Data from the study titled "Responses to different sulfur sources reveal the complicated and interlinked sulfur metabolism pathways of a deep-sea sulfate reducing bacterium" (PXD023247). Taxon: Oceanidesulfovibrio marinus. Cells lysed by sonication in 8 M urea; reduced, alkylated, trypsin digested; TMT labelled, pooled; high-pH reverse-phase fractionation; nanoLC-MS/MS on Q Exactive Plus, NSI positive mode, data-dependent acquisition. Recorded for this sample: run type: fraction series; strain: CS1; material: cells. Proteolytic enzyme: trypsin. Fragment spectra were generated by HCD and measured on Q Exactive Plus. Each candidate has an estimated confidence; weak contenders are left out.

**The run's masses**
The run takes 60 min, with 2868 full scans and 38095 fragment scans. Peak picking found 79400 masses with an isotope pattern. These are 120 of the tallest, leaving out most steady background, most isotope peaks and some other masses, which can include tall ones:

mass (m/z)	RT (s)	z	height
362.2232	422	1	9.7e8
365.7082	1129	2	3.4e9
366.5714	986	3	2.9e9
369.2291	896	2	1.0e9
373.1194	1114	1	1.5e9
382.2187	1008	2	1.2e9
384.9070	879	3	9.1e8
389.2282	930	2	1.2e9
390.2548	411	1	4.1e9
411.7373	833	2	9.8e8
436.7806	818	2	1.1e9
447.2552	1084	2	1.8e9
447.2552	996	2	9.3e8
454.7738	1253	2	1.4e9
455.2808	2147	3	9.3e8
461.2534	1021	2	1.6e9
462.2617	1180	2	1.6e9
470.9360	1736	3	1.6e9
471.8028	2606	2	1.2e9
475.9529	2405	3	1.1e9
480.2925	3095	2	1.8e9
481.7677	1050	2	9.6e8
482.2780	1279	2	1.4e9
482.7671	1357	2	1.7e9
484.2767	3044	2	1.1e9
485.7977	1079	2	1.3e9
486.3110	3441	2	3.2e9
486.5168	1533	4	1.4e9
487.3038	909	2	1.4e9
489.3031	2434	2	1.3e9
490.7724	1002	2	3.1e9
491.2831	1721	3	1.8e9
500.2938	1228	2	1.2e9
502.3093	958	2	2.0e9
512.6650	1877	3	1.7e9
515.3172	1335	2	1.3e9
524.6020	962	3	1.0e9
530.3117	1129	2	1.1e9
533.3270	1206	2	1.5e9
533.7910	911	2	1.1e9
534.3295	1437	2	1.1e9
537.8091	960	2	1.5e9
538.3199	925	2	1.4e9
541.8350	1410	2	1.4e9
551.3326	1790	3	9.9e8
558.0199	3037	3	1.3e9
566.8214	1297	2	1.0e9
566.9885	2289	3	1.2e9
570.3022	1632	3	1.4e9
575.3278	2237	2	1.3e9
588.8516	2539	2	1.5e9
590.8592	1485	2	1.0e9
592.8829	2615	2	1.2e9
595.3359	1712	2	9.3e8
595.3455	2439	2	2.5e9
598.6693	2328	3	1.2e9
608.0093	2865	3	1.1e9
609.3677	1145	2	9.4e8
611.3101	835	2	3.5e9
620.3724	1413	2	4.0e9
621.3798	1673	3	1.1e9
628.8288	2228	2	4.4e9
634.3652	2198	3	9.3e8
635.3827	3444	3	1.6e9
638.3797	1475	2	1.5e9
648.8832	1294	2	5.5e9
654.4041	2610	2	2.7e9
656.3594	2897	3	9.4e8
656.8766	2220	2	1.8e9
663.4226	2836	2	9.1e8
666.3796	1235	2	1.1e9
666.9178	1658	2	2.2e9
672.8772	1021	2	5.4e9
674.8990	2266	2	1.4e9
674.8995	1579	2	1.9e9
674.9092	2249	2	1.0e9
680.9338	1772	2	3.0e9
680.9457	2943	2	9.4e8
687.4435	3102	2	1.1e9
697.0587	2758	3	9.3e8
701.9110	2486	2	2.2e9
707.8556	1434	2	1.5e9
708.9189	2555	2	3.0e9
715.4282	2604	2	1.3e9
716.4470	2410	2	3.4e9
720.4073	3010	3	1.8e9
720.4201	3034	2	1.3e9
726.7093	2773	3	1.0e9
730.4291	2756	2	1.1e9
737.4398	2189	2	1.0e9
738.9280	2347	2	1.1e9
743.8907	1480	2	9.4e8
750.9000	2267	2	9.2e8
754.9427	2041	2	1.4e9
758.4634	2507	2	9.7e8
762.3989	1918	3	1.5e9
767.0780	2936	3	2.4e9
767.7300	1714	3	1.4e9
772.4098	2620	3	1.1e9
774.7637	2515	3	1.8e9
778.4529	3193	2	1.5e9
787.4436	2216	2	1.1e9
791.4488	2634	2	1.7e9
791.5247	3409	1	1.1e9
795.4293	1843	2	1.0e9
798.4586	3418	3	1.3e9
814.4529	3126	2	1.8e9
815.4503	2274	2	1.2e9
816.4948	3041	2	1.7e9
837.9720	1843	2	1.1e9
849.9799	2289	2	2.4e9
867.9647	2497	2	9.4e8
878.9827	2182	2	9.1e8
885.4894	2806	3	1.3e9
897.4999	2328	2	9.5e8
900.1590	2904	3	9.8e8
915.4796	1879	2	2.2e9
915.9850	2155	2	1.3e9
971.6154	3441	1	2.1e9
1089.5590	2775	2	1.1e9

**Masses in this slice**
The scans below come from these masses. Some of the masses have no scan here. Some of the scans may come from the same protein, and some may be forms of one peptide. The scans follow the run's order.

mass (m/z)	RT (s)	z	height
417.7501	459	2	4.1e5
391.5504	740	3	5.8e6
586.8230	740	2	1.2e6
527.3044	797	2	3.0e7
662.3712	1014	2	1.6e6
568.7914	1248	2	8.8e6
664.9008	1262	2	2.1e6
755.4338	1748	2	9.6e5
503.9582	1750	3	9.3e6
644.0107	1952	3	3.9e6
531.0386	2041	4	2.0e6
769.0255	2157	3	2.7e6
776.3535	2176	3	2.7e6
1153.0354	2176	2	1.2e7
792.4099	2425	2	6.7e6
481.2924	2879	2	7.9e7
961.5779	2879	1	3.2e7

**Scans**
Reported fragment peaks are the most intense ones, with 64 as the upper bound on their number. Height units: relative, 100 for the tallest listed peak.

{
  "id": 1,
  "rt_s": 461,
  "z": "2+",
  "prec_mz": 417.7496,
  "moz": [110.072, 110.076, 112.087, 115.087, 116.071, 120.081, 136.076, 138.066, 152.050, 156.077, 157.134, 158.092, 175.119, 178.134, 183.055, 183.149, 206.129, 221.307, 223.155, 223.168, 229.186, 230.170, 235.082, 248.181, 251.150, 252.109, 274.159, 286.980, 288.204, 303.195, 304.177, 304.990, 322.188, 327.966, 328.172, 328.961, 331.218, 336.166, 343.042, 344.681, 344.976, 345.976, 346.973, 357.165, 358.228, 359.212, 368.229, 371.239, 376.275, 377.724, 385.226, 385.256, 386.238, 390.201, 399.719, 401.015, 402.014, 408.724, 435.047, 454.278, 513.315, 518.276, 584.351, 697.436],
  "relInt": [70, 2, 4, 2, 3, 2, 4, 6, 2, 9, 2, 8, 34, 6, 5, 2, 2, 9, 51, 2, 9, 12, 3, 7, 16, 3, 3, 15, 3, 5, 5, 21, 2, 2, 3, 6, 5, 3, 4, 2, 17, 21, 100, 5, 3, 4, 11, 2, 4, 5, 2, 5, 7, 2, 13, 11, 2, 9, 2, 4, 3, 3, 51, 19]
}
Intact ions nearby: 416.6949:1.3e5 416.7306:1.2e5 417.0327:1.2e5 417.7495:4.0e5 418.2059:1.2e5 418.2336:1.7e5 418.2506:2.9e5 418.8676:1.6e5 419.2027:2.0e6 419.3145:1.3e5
Peak assignments: 175.119 = y1 +R | 288.204 = y2 +I | 385.256 = y3 +P | 513.315 = y4 +Q | 584.351 = y5 +A | 697.436 = y6 +I | 251.150 = b2 +HI | 322.188 = b3 +A | 158.092 = y1-NH3 | 368.229 = y3-NH3 | 304.177 = b3-H2O | 223.155 = a2 | 110.072 = imm. H | 112.087 = imm. R-NH3
Best match: HIAQPIR
P(correct): 0.99
Source protein: Glutamate--tRNA ligase (gltX, A0ABX6NET2)

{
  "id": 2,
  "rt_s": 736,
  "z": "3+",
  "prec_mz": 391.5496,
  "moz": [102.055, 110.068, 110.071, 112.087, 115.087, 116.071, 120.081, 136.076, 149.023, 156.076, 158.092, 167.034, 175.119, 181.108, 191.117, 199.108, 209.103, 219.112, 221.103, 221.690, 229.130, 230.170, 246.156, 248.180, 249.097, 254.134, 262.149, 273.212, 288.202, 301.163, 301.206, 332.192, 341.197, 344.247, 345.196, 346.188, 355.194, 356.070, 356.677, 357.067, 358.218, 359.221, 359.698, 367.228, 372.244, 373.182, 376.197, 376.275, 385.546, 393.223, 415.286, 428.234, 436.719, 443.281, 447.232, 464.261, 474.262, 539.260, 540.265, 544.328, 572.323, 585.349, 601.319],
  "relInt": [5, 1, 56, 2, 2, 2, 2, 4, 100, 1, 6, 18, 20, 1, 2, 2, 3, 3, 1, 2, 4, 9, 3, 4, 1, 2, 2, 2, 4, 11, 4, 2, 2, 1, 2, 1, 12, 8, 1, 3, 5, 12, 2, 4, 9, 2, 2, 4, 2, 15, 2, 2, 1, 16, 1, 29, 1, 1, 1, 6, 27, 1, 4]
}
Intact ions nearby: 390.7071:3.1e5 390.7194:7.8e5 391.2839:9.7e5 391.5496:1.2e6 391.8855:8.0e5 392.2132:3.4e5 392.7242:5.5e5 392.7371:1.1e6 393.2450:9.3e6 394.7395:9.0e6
Peak assignments: 175.119 = y1 +R | 246.156 = y2 +A | 393.223 = y3 +F | 464.261 = y4 +A | 601.319 = y5 +H | 301.163 = y5 2+ | 436.719 = y8 2+ +AAE | 301.206 = b1 +(tmt)-A | 372.244 = b2 +A | 443.281 = b3 +A | 572.323 = b4 +E | 355.194 = b5 2+ +H | 158.092 = y1-NH3 | 229.130 = y2-NH3 | 376.197 = y3-NH3 | 447.232 = y4-NH3 | 356.677 = y6-H2O 2+ | 346.188 = b5-H2O 2+ | 273.212 = a1 | 344.247 = a2 | 415.286 = a3 | 544.328 = a4 | 385.546 = precursor-H2O 3+ | 181.108 = internal-HA-CO | 191.117 = internal-AF-CO | 209.103 = internal-HA | 219.112 = internal-AF | 102.055 = imm. E | 110.071 = imm. H | 112.087 = imm. R-NH3 | 120.081 = imm. F | 230.170 = cleaved tag
Best match: (tmt)-AAAEHAFAR
P(correct): 0.99
Source protein: Peptidase M48 Ste24p (E8L03_19925, A0ABX6NK60)

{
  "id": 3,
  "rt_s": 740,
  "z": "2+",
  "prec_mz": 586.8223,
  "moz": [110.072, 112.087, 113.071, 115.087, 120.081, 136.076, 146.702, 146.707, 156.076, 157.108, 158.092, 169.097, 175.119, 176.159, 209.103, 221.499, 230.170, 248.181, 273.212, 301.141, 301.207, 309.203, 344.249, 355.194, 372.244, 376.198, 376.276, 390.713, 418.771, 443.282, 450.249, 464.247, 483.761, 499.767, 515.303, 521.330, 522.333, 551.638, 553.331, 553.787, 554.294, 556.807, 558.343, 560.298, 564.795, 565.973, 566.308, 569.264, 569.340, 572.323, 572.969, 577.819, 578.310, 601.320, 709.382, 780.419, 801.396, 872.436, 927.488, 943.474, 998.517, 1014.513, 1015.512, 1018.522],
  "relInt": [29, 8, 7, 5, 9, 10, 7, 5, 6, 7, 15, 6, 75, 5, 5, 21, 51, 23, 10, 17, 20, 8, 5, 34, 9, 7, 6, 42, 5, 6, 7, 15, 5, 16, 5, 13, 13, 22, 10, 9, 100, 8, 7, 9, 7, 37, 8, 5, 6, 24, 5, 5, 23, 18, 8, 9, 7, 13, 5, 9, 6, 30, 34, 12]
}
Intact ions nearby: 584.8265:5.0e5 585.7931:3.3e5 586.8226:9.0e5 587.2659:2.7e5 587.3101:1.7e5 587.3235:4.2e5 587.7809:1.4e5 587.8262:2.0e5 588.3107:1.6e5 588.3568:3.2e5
The same neutral mass as scan 2, at another charge and at about the same time. The peaks in common include scan 2's b1, b2, b3, b4, b5 2+, y1 and y5.
Peak assignments: 175.119 = y1 +R | 601.320 = y5 | 801.396 = y7 +AE | 872.436 = y8 +A | 301.207 = b1 +(tmt)-A | 372.244 = b2 +A | 443.282 = b3 +A | 572.323 = b4 +E | 709.382 = b5 +H | 355.194 = b5 2+ | 780.419 = b6 +A | 390.713 = b6 2+ | 927.488 = b7 +F | 464.247 = b7 2+ | 998.517 = b8 +A | 499.767 = b8 2+ | 157.108 = y1-H2O | 158.092 = y1-NH3 | 376.198 = y3-NH3 | 273.212 = a1 | 344.249 = a2 | 577.819 = precursor-H2O 2+ | 578.310 = precursor-NH3 2+ | 209.103 = internal-HA | 110.072 = imm. H | 112.087 = imm. R-NH3 | 120.081 = imm. F | 230.170 = cleaved tag
Best match: (tmt)-AAAEHAFAR
P(correct): 0.99
Source protein: Peptidase M48 Ste24p (E8L03_19925, A0ABX6NK60)

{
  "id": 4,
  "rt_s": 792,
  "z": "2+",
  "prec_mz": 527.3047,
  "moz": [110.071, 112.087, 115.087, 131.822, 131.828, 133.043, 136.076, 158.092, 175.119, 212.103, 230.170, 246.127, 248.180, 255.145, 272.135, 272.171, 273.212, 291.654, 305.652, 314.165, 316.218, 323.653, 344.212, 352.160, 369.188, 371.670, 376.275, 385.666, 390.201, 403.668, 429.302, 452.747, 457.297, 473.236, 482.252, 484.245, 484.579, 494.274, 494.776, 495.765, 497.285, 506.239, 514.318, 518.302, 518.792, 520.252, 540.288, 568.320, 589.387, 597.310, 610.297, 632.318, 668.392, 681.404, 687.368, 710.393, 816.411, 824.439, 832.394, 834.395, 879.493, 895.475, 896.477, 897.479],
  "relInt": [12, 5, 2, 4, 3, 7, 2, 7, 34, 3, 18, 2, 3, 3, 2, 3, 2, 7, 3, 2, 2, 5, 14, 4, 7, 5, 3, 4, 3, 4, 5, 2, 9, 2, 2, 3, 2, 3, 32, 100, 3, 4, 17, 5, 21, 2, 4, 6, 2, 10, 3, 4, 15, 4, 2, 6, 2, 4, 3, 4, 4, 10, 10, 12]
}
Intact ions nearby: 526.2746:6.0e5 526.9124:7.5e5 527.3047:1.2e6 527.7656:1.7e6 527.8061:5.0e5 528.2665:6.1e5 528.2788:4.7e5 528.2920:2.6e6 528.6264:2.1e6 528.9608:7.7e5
Peak assignments: 175.119 = y1 +R | 540.288 = y5 | 597.310 = y6 +G | 710.393 = y7 +L | 344.212 = b1 +(tmt)-N | 457.297 = b2 +L | 514.318 = b3 +G | 668.392 = b5 +PG | 879.493 = b7 +PN | 158.092 = y1-NH3 | 272.135 = y2-NH3 | 369.188 = y3-NH3 | 316.218 = a1 | 429.302 = a2 | 518.302 = precursor-H2O 2+ | 518.792 = precursor-NH3 2+ | 212.103 = internal-GPG | 112.087 = imm. R-NH3 | 230.170 = cleaved tag
Best match: (tmt)-NLGPGPNR
P(correct): 0.99
Source protein: Glutamate--tRNA ligase (gltX, A0ABX6NET2)

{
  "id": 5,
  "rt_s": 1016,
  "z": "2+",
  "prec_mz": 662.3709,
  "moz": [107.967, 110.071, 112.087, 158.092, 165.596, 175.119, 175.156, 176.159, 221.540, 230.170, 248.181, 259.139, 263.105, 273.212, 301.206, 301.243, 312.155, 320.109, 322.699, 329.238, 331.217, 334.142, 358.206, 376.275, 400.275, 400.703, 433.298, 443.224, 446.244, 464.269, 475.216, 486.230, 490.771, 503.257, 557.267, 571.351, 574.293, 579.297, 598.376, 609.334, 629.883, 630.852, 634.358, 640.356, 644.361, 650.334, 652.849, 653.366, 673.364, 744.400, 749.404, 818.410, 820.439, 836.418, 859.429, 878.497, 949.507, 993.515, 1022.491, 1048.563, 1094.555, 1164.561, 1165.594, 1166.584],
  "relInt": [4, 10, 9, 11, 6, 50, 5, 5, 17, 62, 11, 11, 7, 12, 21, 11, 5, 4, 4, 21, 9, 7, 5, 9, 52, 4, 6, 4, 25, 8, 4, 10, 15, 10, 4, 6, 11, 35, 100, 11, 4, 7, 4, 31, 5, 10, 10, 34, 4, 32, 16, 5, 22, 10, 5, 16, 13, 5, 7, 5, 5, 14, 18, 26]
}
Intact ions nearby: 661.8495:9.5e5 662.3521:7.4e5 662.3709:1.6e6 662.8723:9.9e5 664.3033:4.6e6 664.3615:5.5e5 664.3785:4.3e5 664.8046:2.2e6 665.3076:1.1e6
Peak assignments: 175.119 = y1 +R | 878.497 = y8 | 993.515 = y9 +D | 331.217 = b1 +(tmt)-T | 446.244 = b2 +D | 836.418 = b6 | 949.507 = b7 +I | 1048.563 = b8 +V | 158.092 = y1-NH3 | 259.139 = y2-NH3 | 358.206 = y3-NH3 | 571.351 = y5-H2O | 818.410 = b6-H2O | 653.366 = precursor-H2O 2+ | 112.087 = imm. R-NH3 | 230.170 = cleaved tag
Best match: (tmt)-TDTTSTIVTR
P(correct): 0.99
Source protein: Glutamate--tRNA ligase (gltX, A0ABX6NET2)

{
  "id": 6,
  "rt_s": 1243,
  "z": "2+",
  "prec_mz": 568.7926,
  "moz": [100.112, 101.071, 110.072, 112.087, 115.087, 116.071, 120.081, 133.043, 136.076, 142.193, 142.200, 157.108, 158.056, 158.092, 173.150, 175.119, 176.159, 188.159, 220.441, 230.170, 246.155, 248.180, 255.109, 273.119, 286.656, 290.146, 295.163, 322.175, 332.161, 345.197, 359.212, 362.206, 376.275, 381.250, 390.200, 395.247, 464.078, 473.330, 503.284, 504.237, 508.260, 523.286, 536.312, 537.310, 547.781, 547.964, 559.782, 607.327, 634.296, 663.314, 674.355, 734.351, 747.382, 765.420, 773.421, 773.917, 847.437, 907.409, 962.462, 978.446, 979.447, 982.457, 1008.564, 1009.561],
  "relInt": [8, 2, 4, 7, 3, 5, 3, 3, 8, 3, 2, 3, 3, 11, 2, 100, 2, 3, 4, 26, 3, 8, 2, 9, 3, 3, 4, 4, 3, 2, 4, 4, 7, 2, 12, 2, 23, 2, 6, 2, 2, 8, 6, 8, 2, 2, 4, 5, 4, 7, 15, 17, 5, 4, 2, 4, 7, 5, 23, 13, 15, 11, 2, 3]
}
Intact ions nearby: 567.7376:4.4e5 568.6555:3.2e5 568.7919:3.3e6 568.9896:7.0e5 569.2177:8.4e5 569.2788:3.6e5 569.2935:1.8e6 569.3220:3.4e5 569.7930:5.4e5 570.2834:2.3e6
Peak assignments: 175.119 = y1 +R | 290.146 = y2 +D | 634.296 = y5 +C(cam)AI | 747.382 = y6 +I | 390.200 = b1 +(tmt)-C(cam) | 503.284 = b2 +I | 663.314 = b3 +C(cam) | 734.351 = b4 +A | 847.437 = b5 +I | 962.462 = b6 +D | 157.108 = y1-H2O | 158.092 = y1-NH3 | 273.119 = y2-NH3 | 362.206 = a1 | 559.782 = precursor-H2O 2+ | 112.087 = imm. R-NH3 | 133.043 = imm. C(cam) | 230.170 = cleaved tag
Best match: (tmt)-C(cam)IC(cam)AIDR
P(correct): 0.98
Source protein: (Fe-S)-binding protein (DQK91_17340, A0A6P1ZEM3)

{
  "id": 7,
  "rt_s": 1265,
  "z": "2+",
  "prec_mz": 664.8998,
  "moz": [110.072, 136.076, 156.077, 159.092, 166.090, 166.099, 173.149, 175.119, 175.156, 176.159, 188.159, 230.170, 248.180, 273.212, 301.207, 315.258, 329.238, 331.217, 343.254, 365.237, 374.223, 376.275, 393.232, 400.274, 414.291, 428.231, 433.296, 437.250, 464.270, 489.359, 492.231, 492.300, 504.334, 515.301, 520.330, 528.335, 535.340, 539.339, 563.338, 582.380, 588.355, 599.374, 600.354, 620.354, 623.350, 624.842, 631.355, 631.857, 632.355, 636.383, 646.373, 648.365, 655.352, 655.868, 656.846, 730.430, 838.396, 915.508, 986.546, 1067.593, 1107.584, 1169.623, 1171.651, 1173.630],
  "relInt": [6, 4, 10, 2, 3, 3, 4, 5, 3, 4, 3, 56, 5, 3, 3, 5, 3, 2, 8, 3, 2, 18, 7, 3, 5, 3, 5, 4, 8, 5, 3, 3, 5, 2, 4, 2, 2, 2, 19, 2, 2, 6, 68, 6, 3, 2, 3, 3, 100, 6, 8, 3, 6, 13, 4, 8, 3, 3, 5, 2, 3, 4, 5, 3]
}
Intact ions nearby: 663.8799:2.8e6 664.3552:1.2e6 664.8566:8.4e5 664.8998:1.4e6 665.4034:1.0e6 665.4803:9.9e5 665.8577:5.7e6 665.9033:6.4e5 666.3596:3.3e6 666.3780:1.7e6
Peak assignments: 376.275 = y1 +K(tmt) | 504.334 = y3 +GA | 730.430 = y5 +PE | 915.508 = y8 +GGA | 986.546 = y9 +A | 343.254 = b1 +(tmt)-I | 414.291 = b2 +A | 528.335 = b4 +GG | 599.374 = b5 +A | 315.258 = a1 | 230.170 = cleaved tag
Best match: (tmt)-IAGGAPEGAK(tmt)
P(correct): 0.90
Source protein: beta-lactamase (DQK91_09490, A0A6P1ZGJ2)

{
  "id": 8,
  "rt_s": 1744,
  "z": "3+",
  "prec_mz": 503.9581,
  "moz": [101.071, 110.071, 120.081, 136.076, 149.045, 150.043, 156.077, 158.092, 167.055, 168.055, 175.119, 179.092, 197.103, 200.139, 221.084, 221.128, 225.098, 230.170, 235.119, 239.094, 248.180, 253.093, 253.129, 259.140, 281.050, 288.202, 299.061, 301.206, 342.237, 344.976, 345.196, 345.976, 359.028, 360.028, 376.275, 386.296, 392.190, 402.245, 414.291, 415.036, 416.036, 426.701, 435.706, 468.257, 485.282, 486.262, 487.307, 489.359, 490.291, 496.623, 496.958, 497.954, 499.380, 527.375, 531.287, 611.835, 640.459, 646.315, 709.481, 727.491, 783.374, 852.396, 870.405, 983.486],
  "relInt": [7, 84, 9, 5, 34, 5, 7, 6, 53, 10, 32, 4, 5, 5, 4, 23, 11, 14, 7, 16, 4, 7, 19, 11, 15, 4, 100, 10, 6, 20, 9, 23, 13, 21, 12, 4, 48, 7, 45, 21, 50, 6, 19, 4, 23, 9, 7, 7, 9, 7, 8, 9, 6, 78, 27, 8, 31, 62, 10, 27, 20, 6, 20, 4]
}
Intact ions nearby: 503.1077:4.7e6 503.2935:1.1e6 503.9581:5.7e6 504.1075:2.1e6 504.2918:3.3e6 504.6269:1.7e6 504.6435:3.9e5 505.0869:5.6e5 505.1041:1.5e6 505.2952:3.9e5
Peak assignments: 175.119 = y1 +R | 288.202 = y2 +I | 402.245 = y3 +N | 531.287 = y4 +E | 646.315 = y5 +D | 783.374 = y6 +H | 392.190 = y6 2+ | 870.405 = y7 +S | 435.706 = y7 2+ | 983.486 = y8 +L | 301.206 = b1 +(tmt)-A | 414.291 = b2 +L | 527.375 = b3 +L | 640.459 = b4 +L | 727.491 = b5 +S | 490.291 = b7 2+ +HD | 611.835 = b9 2+ +EN | 158.092 = y1-NH3 | 852.396 = y7-H2O | 426.701 = y7-H2O 2+ | 709.481 = b5-H2O | 386.296 = a2 | 499.380 = a3 | 497.954 = precursor-H2O 3+ | 197.103 = internal-SH-CO | 225.098 = internal-SH | 253.093 = internal-HD | 110.071 = imm. H | 230.170 = cleaved tag
Best match: (tmt)-ALLLSHDENIR
P(correct): 0.99
Source protein: Peptidase M48 Ste24p (E8L03_19925, A0ABX6NK60)

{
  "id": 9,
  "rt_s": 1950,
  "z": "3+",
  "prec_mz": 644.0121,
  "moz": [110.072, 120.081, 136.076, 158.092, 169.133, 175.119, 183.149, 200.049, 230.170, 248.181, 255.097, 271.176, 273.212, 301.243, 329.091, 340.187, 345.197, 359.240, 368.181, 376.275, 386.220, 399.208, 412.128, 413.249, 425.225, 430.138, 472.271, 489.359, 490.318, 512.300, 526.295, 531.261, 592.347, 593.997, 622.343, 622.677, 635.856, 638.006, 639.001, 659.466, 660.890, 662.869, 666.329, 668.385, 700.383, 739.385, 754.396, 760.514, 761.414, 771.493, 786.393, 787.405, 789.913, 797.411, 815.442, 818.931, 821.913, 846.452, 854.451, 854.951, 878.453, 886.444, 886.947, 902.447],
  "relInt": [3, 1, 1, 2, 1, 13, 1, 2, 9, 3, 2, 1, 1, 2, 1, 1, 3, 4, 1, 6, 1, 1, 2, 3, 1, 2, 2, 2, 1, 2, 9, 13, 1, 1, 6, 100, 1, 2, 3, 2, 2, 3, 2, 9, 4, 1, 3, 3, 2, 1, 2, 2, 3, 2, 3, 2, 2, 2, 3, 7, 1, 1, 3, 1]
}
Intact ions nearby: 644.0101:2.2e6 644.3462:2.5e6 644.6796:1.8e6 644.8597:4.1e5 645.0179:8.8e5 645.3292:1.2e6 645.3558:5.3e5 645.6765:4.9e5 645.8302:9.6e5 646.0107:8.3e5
Peak assignments: 175.119 = y1 +R | 359.240 = y3 +AL | 700.383 = y9 2+ | 345.197 = b1 +(tmt)-D | 531.261 = b3 +AD | 526.295 = b5 2+ +YK(tmt) | 786.393 = b9 2+ | 821.913 = b10 2+ +A | 878.453 = b11 2+ +L | 158.092 = y1-NH3 | 271.176 = y2-NH3 | 815.442 = y7-CH4SO | 668.385 = y9-CH4SO 2+ | 622.677 = precursor-CH4SO 3+ | 638.006 = precursor-H2O 3+ | 120.081 = imm. F | 136.076 = imm. Y | 230.170 = cleaved tag
Best match: (tmt)-DADYK(tmt)PM(ox)FEALR
P(correct): 0.99
Source protein: CpsD/CapB family tyrosine-protein kinase (DQK91_16275, A0A6P1ZEB1)

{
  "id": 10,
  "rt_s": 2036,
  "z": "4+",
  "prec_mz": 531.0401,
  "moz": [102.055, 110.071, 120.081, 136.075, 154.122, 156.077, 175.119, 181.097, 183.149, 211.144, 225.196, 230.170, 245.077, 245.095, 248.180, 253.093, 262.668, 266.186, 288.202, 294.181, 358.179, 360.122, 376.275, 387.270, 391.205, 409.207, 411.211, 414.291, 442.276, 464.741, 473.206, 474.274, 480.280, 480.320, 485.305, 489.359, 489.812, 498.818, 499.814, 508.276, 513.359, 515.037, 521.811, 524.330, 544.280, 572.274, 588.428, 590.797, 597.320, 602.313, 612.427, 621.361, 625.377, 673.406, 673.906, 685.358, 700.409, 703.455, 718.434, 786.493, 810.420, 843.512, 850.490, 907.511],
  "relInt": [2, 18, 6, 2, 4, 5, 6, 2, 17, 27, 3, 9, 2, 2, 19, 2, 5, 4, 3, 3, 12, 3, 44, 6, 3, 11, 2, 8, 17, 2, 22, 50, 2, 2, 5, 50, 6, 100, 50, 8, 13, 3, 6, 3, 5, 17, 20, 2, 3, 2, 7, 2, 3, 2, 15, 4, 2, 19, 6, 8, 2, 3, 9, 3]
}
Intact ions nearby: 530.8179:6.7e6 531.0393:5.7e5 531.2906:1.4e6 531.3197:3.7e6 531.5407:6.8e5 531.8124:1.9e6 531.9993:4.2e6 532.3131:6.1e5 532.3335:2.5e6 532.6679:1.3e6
Peak assignments: 175.119 = y1 +R | 288.202 = y2 +L | 387.270 = y3 +V | 524.330 = y4 +H | 262.668 = y4 2+ | 625.377 = y5 +T | 590.797 = y10 2+ | 414.291 = b2 +(tmt)-LA | 513.359 = b3 +V | 612.427 = b4 +V | 597.320 = b9 2+ | 515.037 = precursor-CH4SO 4+ | 110.071 = imm. H | 230.170 = cleaved tag
Best match: (tmt)-LAVVVDDHDM(ox)GVTHVLR
P(correct): 0.90
Source protein: Glutamate--tRNA ligase (gltX, A0ABX6NET2)

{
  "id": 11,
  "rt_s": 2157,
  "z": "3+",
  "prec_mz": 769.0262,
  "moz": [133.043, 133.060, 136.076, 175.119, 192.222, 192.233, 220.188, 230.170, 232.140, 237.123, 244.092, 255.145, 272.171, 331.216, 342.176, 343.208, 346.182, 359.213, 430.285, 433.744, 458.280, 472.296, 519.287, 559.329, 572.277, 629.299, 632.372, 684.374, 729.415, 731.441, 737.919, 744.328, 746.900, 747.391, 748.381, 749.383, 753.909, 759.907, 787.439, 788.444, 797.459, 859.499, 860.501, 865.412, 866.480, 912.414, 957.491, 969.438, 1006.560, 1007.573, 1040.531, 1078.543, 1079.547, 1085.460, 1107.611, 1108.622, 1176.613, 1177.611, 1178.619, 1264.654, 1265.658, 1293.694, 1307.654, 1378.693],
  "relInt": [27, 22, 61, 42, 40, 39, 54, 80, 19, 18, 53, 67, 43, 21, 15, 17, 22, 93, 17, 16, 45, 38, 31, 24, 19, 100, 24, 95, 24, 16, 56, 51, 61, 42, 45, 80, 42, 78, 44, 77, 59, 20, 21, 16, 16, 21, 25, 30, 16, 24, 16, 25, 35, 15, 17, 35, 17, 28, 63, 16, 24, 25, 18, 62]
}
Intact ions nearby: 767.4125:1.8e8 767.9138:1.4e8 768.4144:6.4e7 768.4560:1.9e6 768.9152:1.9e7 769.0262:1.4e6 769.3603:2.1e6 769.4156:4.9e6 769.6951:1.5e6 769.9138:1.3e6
Peak assignments: 175.119 = y1 +R | 346.182 = y3 +GN | 572.277 = y5 +PE | 629.299 = y6 +G | 744.328 = y7 +D | 912.414 = y9 +PA | 969.438 = y10 +G | 359.213 = b1 +(tmt)-E | 472.296 = b2 +L | 684.374 = b4 +PD | 797.459 = b5 +L | 957.491 = b6 +C(cam) | 1040.531 = b7-H2O | 331.216 = a1 | 244.092 = internal-ADG | 133.043 = imm. C(cam) | 136.076 = imm. Y | 230.170 = cleaved tag
Best match: (tmt)-ELPDLC(cam)TYDGPADGPEGNR
P(correct): 0.99
Source protein: Uncharacterized protein (E8L03_14525, A0ABX6NHF0)

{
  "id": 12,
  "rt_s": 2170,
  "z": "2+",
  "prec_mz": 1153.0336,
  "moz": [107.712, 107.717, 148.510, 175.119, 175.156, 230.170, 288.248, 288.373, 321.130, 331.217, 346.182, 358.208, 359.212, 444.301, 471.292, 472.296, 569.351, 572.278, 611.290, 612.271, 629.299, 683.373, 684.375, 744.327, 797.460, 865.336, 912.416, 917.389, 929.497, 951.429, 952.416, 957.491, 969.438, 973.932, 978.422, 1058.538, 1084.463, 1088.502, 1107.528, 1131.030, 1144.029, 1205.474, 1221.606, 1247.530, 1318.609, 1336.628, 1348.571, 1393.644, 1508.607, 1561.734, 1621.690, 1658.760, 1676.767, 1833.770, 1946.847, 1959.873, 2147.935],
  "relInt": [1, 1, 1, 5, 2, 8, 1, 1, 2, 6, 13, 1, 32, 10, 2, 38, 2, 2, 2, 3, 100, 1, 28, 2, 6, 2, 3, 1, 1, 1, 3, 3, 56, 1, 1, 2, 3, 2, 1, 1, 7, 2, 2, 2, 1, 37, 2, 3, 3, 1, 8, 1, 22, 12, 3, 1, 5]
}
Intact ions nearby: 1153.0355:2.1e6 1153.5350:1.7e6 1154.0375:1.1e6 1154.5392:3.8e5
Same neutral mass as scan 11, in a different charge state and at about the same time. The peaks in common include scan 11's b6, y1, y3, y5, y6, y7, y9 and y10.
Peak assignments: 175.119 = y1 +R | 346.182 = y3 +GN | 572.278 = y5 +PE | 629.299 = y6 +G | 744.327 = y7 +D | 912.416 = y9 +PA | 969.438 = y10 +G | 1084.463 = y11 +D | 1247.530 = y12 +Y | 1348.571 = y13 +T | 1508.607 = y14 +C(cam) | 1621.690 = y15 +L | 1833.770 = y17 +PD | 917.389 = y17 2+ | 1946.847 = y18 +L | 973.932 = y18 2+ | 359.212 = b1 +(tmt)-E | 472.296 = b2 +L | 569.351 = b3 +P | 684.375 = b4 +D | 797.460 = b5 +L | 957.491 = b6 +C(cam) | 1058.538 = b7 +T | 1221.606 = b8 +Y | 1336.628 = b9 +D | 1393.644 = b10 +G | 1561.734 = b12 +PA | 1676.767 = b13 +D | 1959.873 = b16 +GPE | 611.290 = y6-H2O | 612.271 = y6-NH3 | 951.429 = y10-H2O | 952.416 = y10-NH3 | 1318.609 = b9-H2O | 1658.760 = b13-H2O | 331.217 = a1 | 444.301 = a2 | 929.497 = a6 | 1144.029 = precursor-H2O 2+ | 230.170 = cleaved tag
Best match: (tmt)-ELPDLC(cam)TYDGPADGPEGNR
P(correct): 0.99
Source protein: Uncharacterized protein (E8L03_14525, A0ABX6NHF0)

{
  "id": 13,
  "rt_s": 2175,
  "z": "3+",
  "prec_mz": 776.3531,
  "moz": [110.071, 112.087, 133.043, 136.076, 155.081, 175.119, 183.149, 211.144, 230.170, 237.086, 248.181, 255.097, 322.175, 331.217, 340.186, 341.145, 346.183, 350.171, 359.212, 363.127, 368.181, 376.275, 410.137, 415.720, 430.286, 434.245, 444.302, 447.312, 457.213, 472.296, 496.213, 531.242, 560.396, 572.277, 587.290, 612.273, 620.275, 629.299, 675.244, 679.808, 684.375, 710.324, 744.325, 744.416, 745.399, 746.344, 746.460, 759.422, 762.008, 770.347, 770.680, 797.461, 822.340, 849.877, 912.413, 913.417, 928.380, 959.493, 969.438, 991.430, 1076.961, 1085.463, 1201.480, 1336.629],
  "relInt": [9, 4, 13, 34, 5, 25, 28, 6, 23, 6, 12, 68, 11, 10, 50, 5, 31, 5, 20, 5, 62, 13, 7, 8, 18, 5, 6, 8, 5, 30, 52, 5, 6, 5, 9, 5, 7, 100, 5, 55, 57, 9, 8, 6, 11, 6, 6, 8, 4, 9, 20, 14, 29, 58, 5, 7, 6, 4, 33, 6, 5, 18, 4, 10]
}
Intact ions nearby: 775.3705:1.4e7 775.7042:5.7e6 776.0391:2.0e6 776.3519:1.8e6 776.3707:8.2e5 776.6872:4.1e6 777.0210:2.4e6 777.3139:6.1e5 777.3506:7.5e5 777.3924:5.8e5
Peak assignments: -
Best match: no reliable match

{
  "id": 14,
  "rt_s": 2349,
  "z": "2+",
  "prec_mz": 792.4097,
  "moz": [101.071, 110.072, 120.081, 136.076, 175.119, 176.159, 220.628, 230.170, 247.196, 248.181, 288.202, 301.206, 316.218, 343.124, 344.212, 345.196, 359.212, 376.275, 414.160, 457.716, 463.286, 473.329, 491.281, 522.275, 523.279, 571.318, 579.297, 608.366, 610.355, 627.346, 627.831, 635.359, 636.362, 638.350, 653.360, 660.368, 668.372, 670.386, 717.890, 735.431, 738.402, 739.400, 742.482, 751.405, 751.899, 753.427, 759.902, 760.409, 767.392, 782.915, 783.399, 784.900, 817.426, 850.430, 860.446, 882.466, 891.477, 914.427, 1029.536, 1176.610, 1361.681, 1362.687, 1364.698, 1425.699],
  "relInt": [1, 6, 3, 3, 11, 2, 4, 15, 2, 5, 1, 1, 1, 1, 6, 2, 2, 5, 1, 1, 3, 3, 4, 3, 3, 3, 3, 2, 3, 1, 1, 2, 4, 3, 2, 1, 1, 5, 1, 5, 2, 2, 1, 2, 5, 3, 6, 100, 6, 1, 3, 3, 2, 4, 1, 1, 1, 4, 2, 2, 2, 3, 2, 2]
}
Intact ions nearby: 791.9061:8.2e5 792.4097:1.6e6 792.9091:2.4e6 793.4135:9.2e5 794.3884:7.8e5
Peak assignments: 175.119 = y1 +R | 288.202 = y2 +I | 670.386 = y6 | 817.426 = y7 +M(ox) | 344.212 = b1 +(tmt)-N | 491.281 = b2 +F | 638.350 = b3 +F | 767.392 = b4 +E | 914.427 = b5 +M(ox) | 653.360 = y6-NH3 | 753.427 = y7-CH4SO | 882.466 = y8-CH4SO | 1029.536 = y9-CH4SO | 1176.610 = y10-CH4SO | 850.430 = b5-CH4SO | 316.218 = a1 | 463.286 = a2 | 610.355 = a3 | 739.400 = a4 | 760.409 = precursor-CH4SO 2+ | 783.399 = precursor-H2O 2+ | 120.081 = imm. F | 230.170 = cleaved tag
Best match: (tmt)-NFFEM(ox)PPSTIR
P(correct): 0.99
Source protein: (Fe-S)-binding protein (DQK91_17340, A0A6P1ZEM3)

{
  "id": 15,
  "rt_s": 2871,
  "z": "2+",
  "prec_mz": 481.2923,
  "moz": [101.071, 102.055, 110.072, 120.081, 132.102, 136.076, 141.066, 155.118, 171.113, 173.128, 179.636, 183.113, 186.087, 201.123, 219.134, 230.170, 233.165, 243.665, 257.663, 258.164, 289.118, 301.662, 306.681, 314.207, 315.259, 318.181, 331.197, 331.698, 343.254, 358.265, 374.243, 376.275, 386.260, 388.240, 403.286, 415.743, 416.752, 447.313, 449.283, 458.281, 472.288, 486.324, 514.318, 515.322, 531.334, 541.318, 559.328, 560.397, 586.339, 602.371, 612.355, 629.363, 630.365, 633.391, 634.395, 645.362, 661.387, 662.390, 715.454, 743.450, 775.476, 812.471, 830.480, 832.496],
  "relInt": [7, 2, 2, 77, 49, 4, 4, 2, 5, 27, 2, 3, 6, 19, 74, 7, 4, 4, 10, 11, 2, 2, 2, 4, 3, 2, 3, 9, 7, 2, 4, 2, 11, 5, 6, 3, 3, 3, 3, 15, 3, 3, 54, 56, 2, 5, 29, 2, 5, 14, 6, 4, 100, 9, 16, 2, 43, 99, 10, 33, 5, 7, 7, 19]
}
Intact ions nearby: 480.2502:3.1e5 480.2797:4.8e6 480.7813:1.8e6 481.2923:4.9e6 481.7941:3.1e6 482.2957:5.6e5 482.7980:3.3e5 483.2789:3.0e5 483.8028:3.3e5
Peak assignments: 132.102 = y1 +L | 219.134 = y2 +S | 343.254 = b1 +(tmt)-I | 458.281 = b2 +D | 559.328 = b3 +T | 630.365 = b4 +A | 743.450 = b5 +L | 830.480 = b6 +S | 201.123 = y2-H2O | 314.207 = y3-H2O | 541.318 = b3-H2O | 612.355 = b4-H2O | 812.471 = b6-H2O | 315.259 = a1 | 531.334 = a3 | 602.371 = a4 | 715.454 = a5 | 472.288 = precursor-H2O 2+ | 230.170 = cleaved tag
Best match: (tmt)-IDTALSL
P(correct): 0.99
Source protein: Glutamate--tRNA ligase (gltX, A0ABX6NET2)

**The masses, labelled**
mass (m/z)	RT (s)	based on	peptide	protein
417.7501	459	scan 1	HIAQPIR	gltX
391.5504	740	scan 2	(tmt)-AAAEHAFAR	Peptidase M48 Ste24p (A0ABX6NK60)
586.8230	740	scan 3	(tmt)-AAAEHAFAR	Peptidase M48 Ste24p (A0ABX6NK60)
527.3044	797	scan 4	(tmt)-NLGPGPNR	gltX
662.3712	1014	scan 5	(tmt)-TDTTSTIVTR	gltX
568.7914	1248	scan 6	(tmt)-C(cam)IC(cam)AIDR	(Fe-S)-binding protein (A0A6P1ZEM3)
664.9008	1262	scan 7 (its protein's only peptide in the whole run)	(tmt)-IAGGAPEGAK(tmt)	beta-lactamase (A0A6P1ZGJ2) (rests on one peptide)
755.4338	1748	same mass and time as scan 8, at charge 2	(tmt)-ALLLSHDENIR	Peptidase M48 Ste24p (A0ABX6NK60)
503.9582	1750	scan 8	(tmt)-ALLLSHDENIR	Peptidase M48 Ste24p (A0ABX6NK60)
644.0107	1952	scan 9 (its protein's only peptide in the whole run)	(tmt)-DADYK(tmt)PM(ox)FEALR	CpsD/CapB family tyrosine-protein kinase (A0A6P1ZEB1) (rests on one peptide)
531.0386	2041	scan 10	(tmt)-LAVVVDDHDM(ox)GVTHVLR	gltX
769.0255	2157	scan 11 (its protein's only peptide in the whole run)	(tmt)-ELPDLC(cam)TYDGPADGPEGNR	Uncharacterized protein (A0ABX6NHF0) (rests on one peptide)
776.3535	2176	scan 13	no label	-
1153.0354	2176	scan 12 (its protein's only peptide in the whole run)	(tmt)-ELPDLC(cam)TYDGPADGPEGNR	Uncharacterized protein (A0ABX6NHF0) (rests on one peptide)
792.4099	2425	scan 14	(tmt)-NFFEM(ox)PPSTIR	(Fe-S)-binding protein (A0A6P1ZEM3)
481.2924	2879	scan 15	(tmt)-IDTALSL	gltX
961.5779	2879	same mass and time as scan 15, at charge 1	(tmt)-IDTALSL	gltX

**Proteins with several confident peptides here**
- Scans 1, 4, 5, 10 and 15: 5 peptides of Glutamate--tRNA ligase (gltX, A0ABX6NET2). These scans cover residues 2-11, 134-141, 186-202, 428-434 and 462-468 of its 468 residues.
- Scans 2, 3 and 8: 2 peptides of Peptidase M48 Ste24p (E8L03_19925, A0ABX6NK60). These scans cover residues 456-466 and 597-605 of its 692 residues.
- Scans 6 and 14: 2 peptides of (Fe-S)-binding protein (DQK91_17340, A0A6P1ZEM3). These scans cover residues 423-433 and 479-485 of its 535 residues.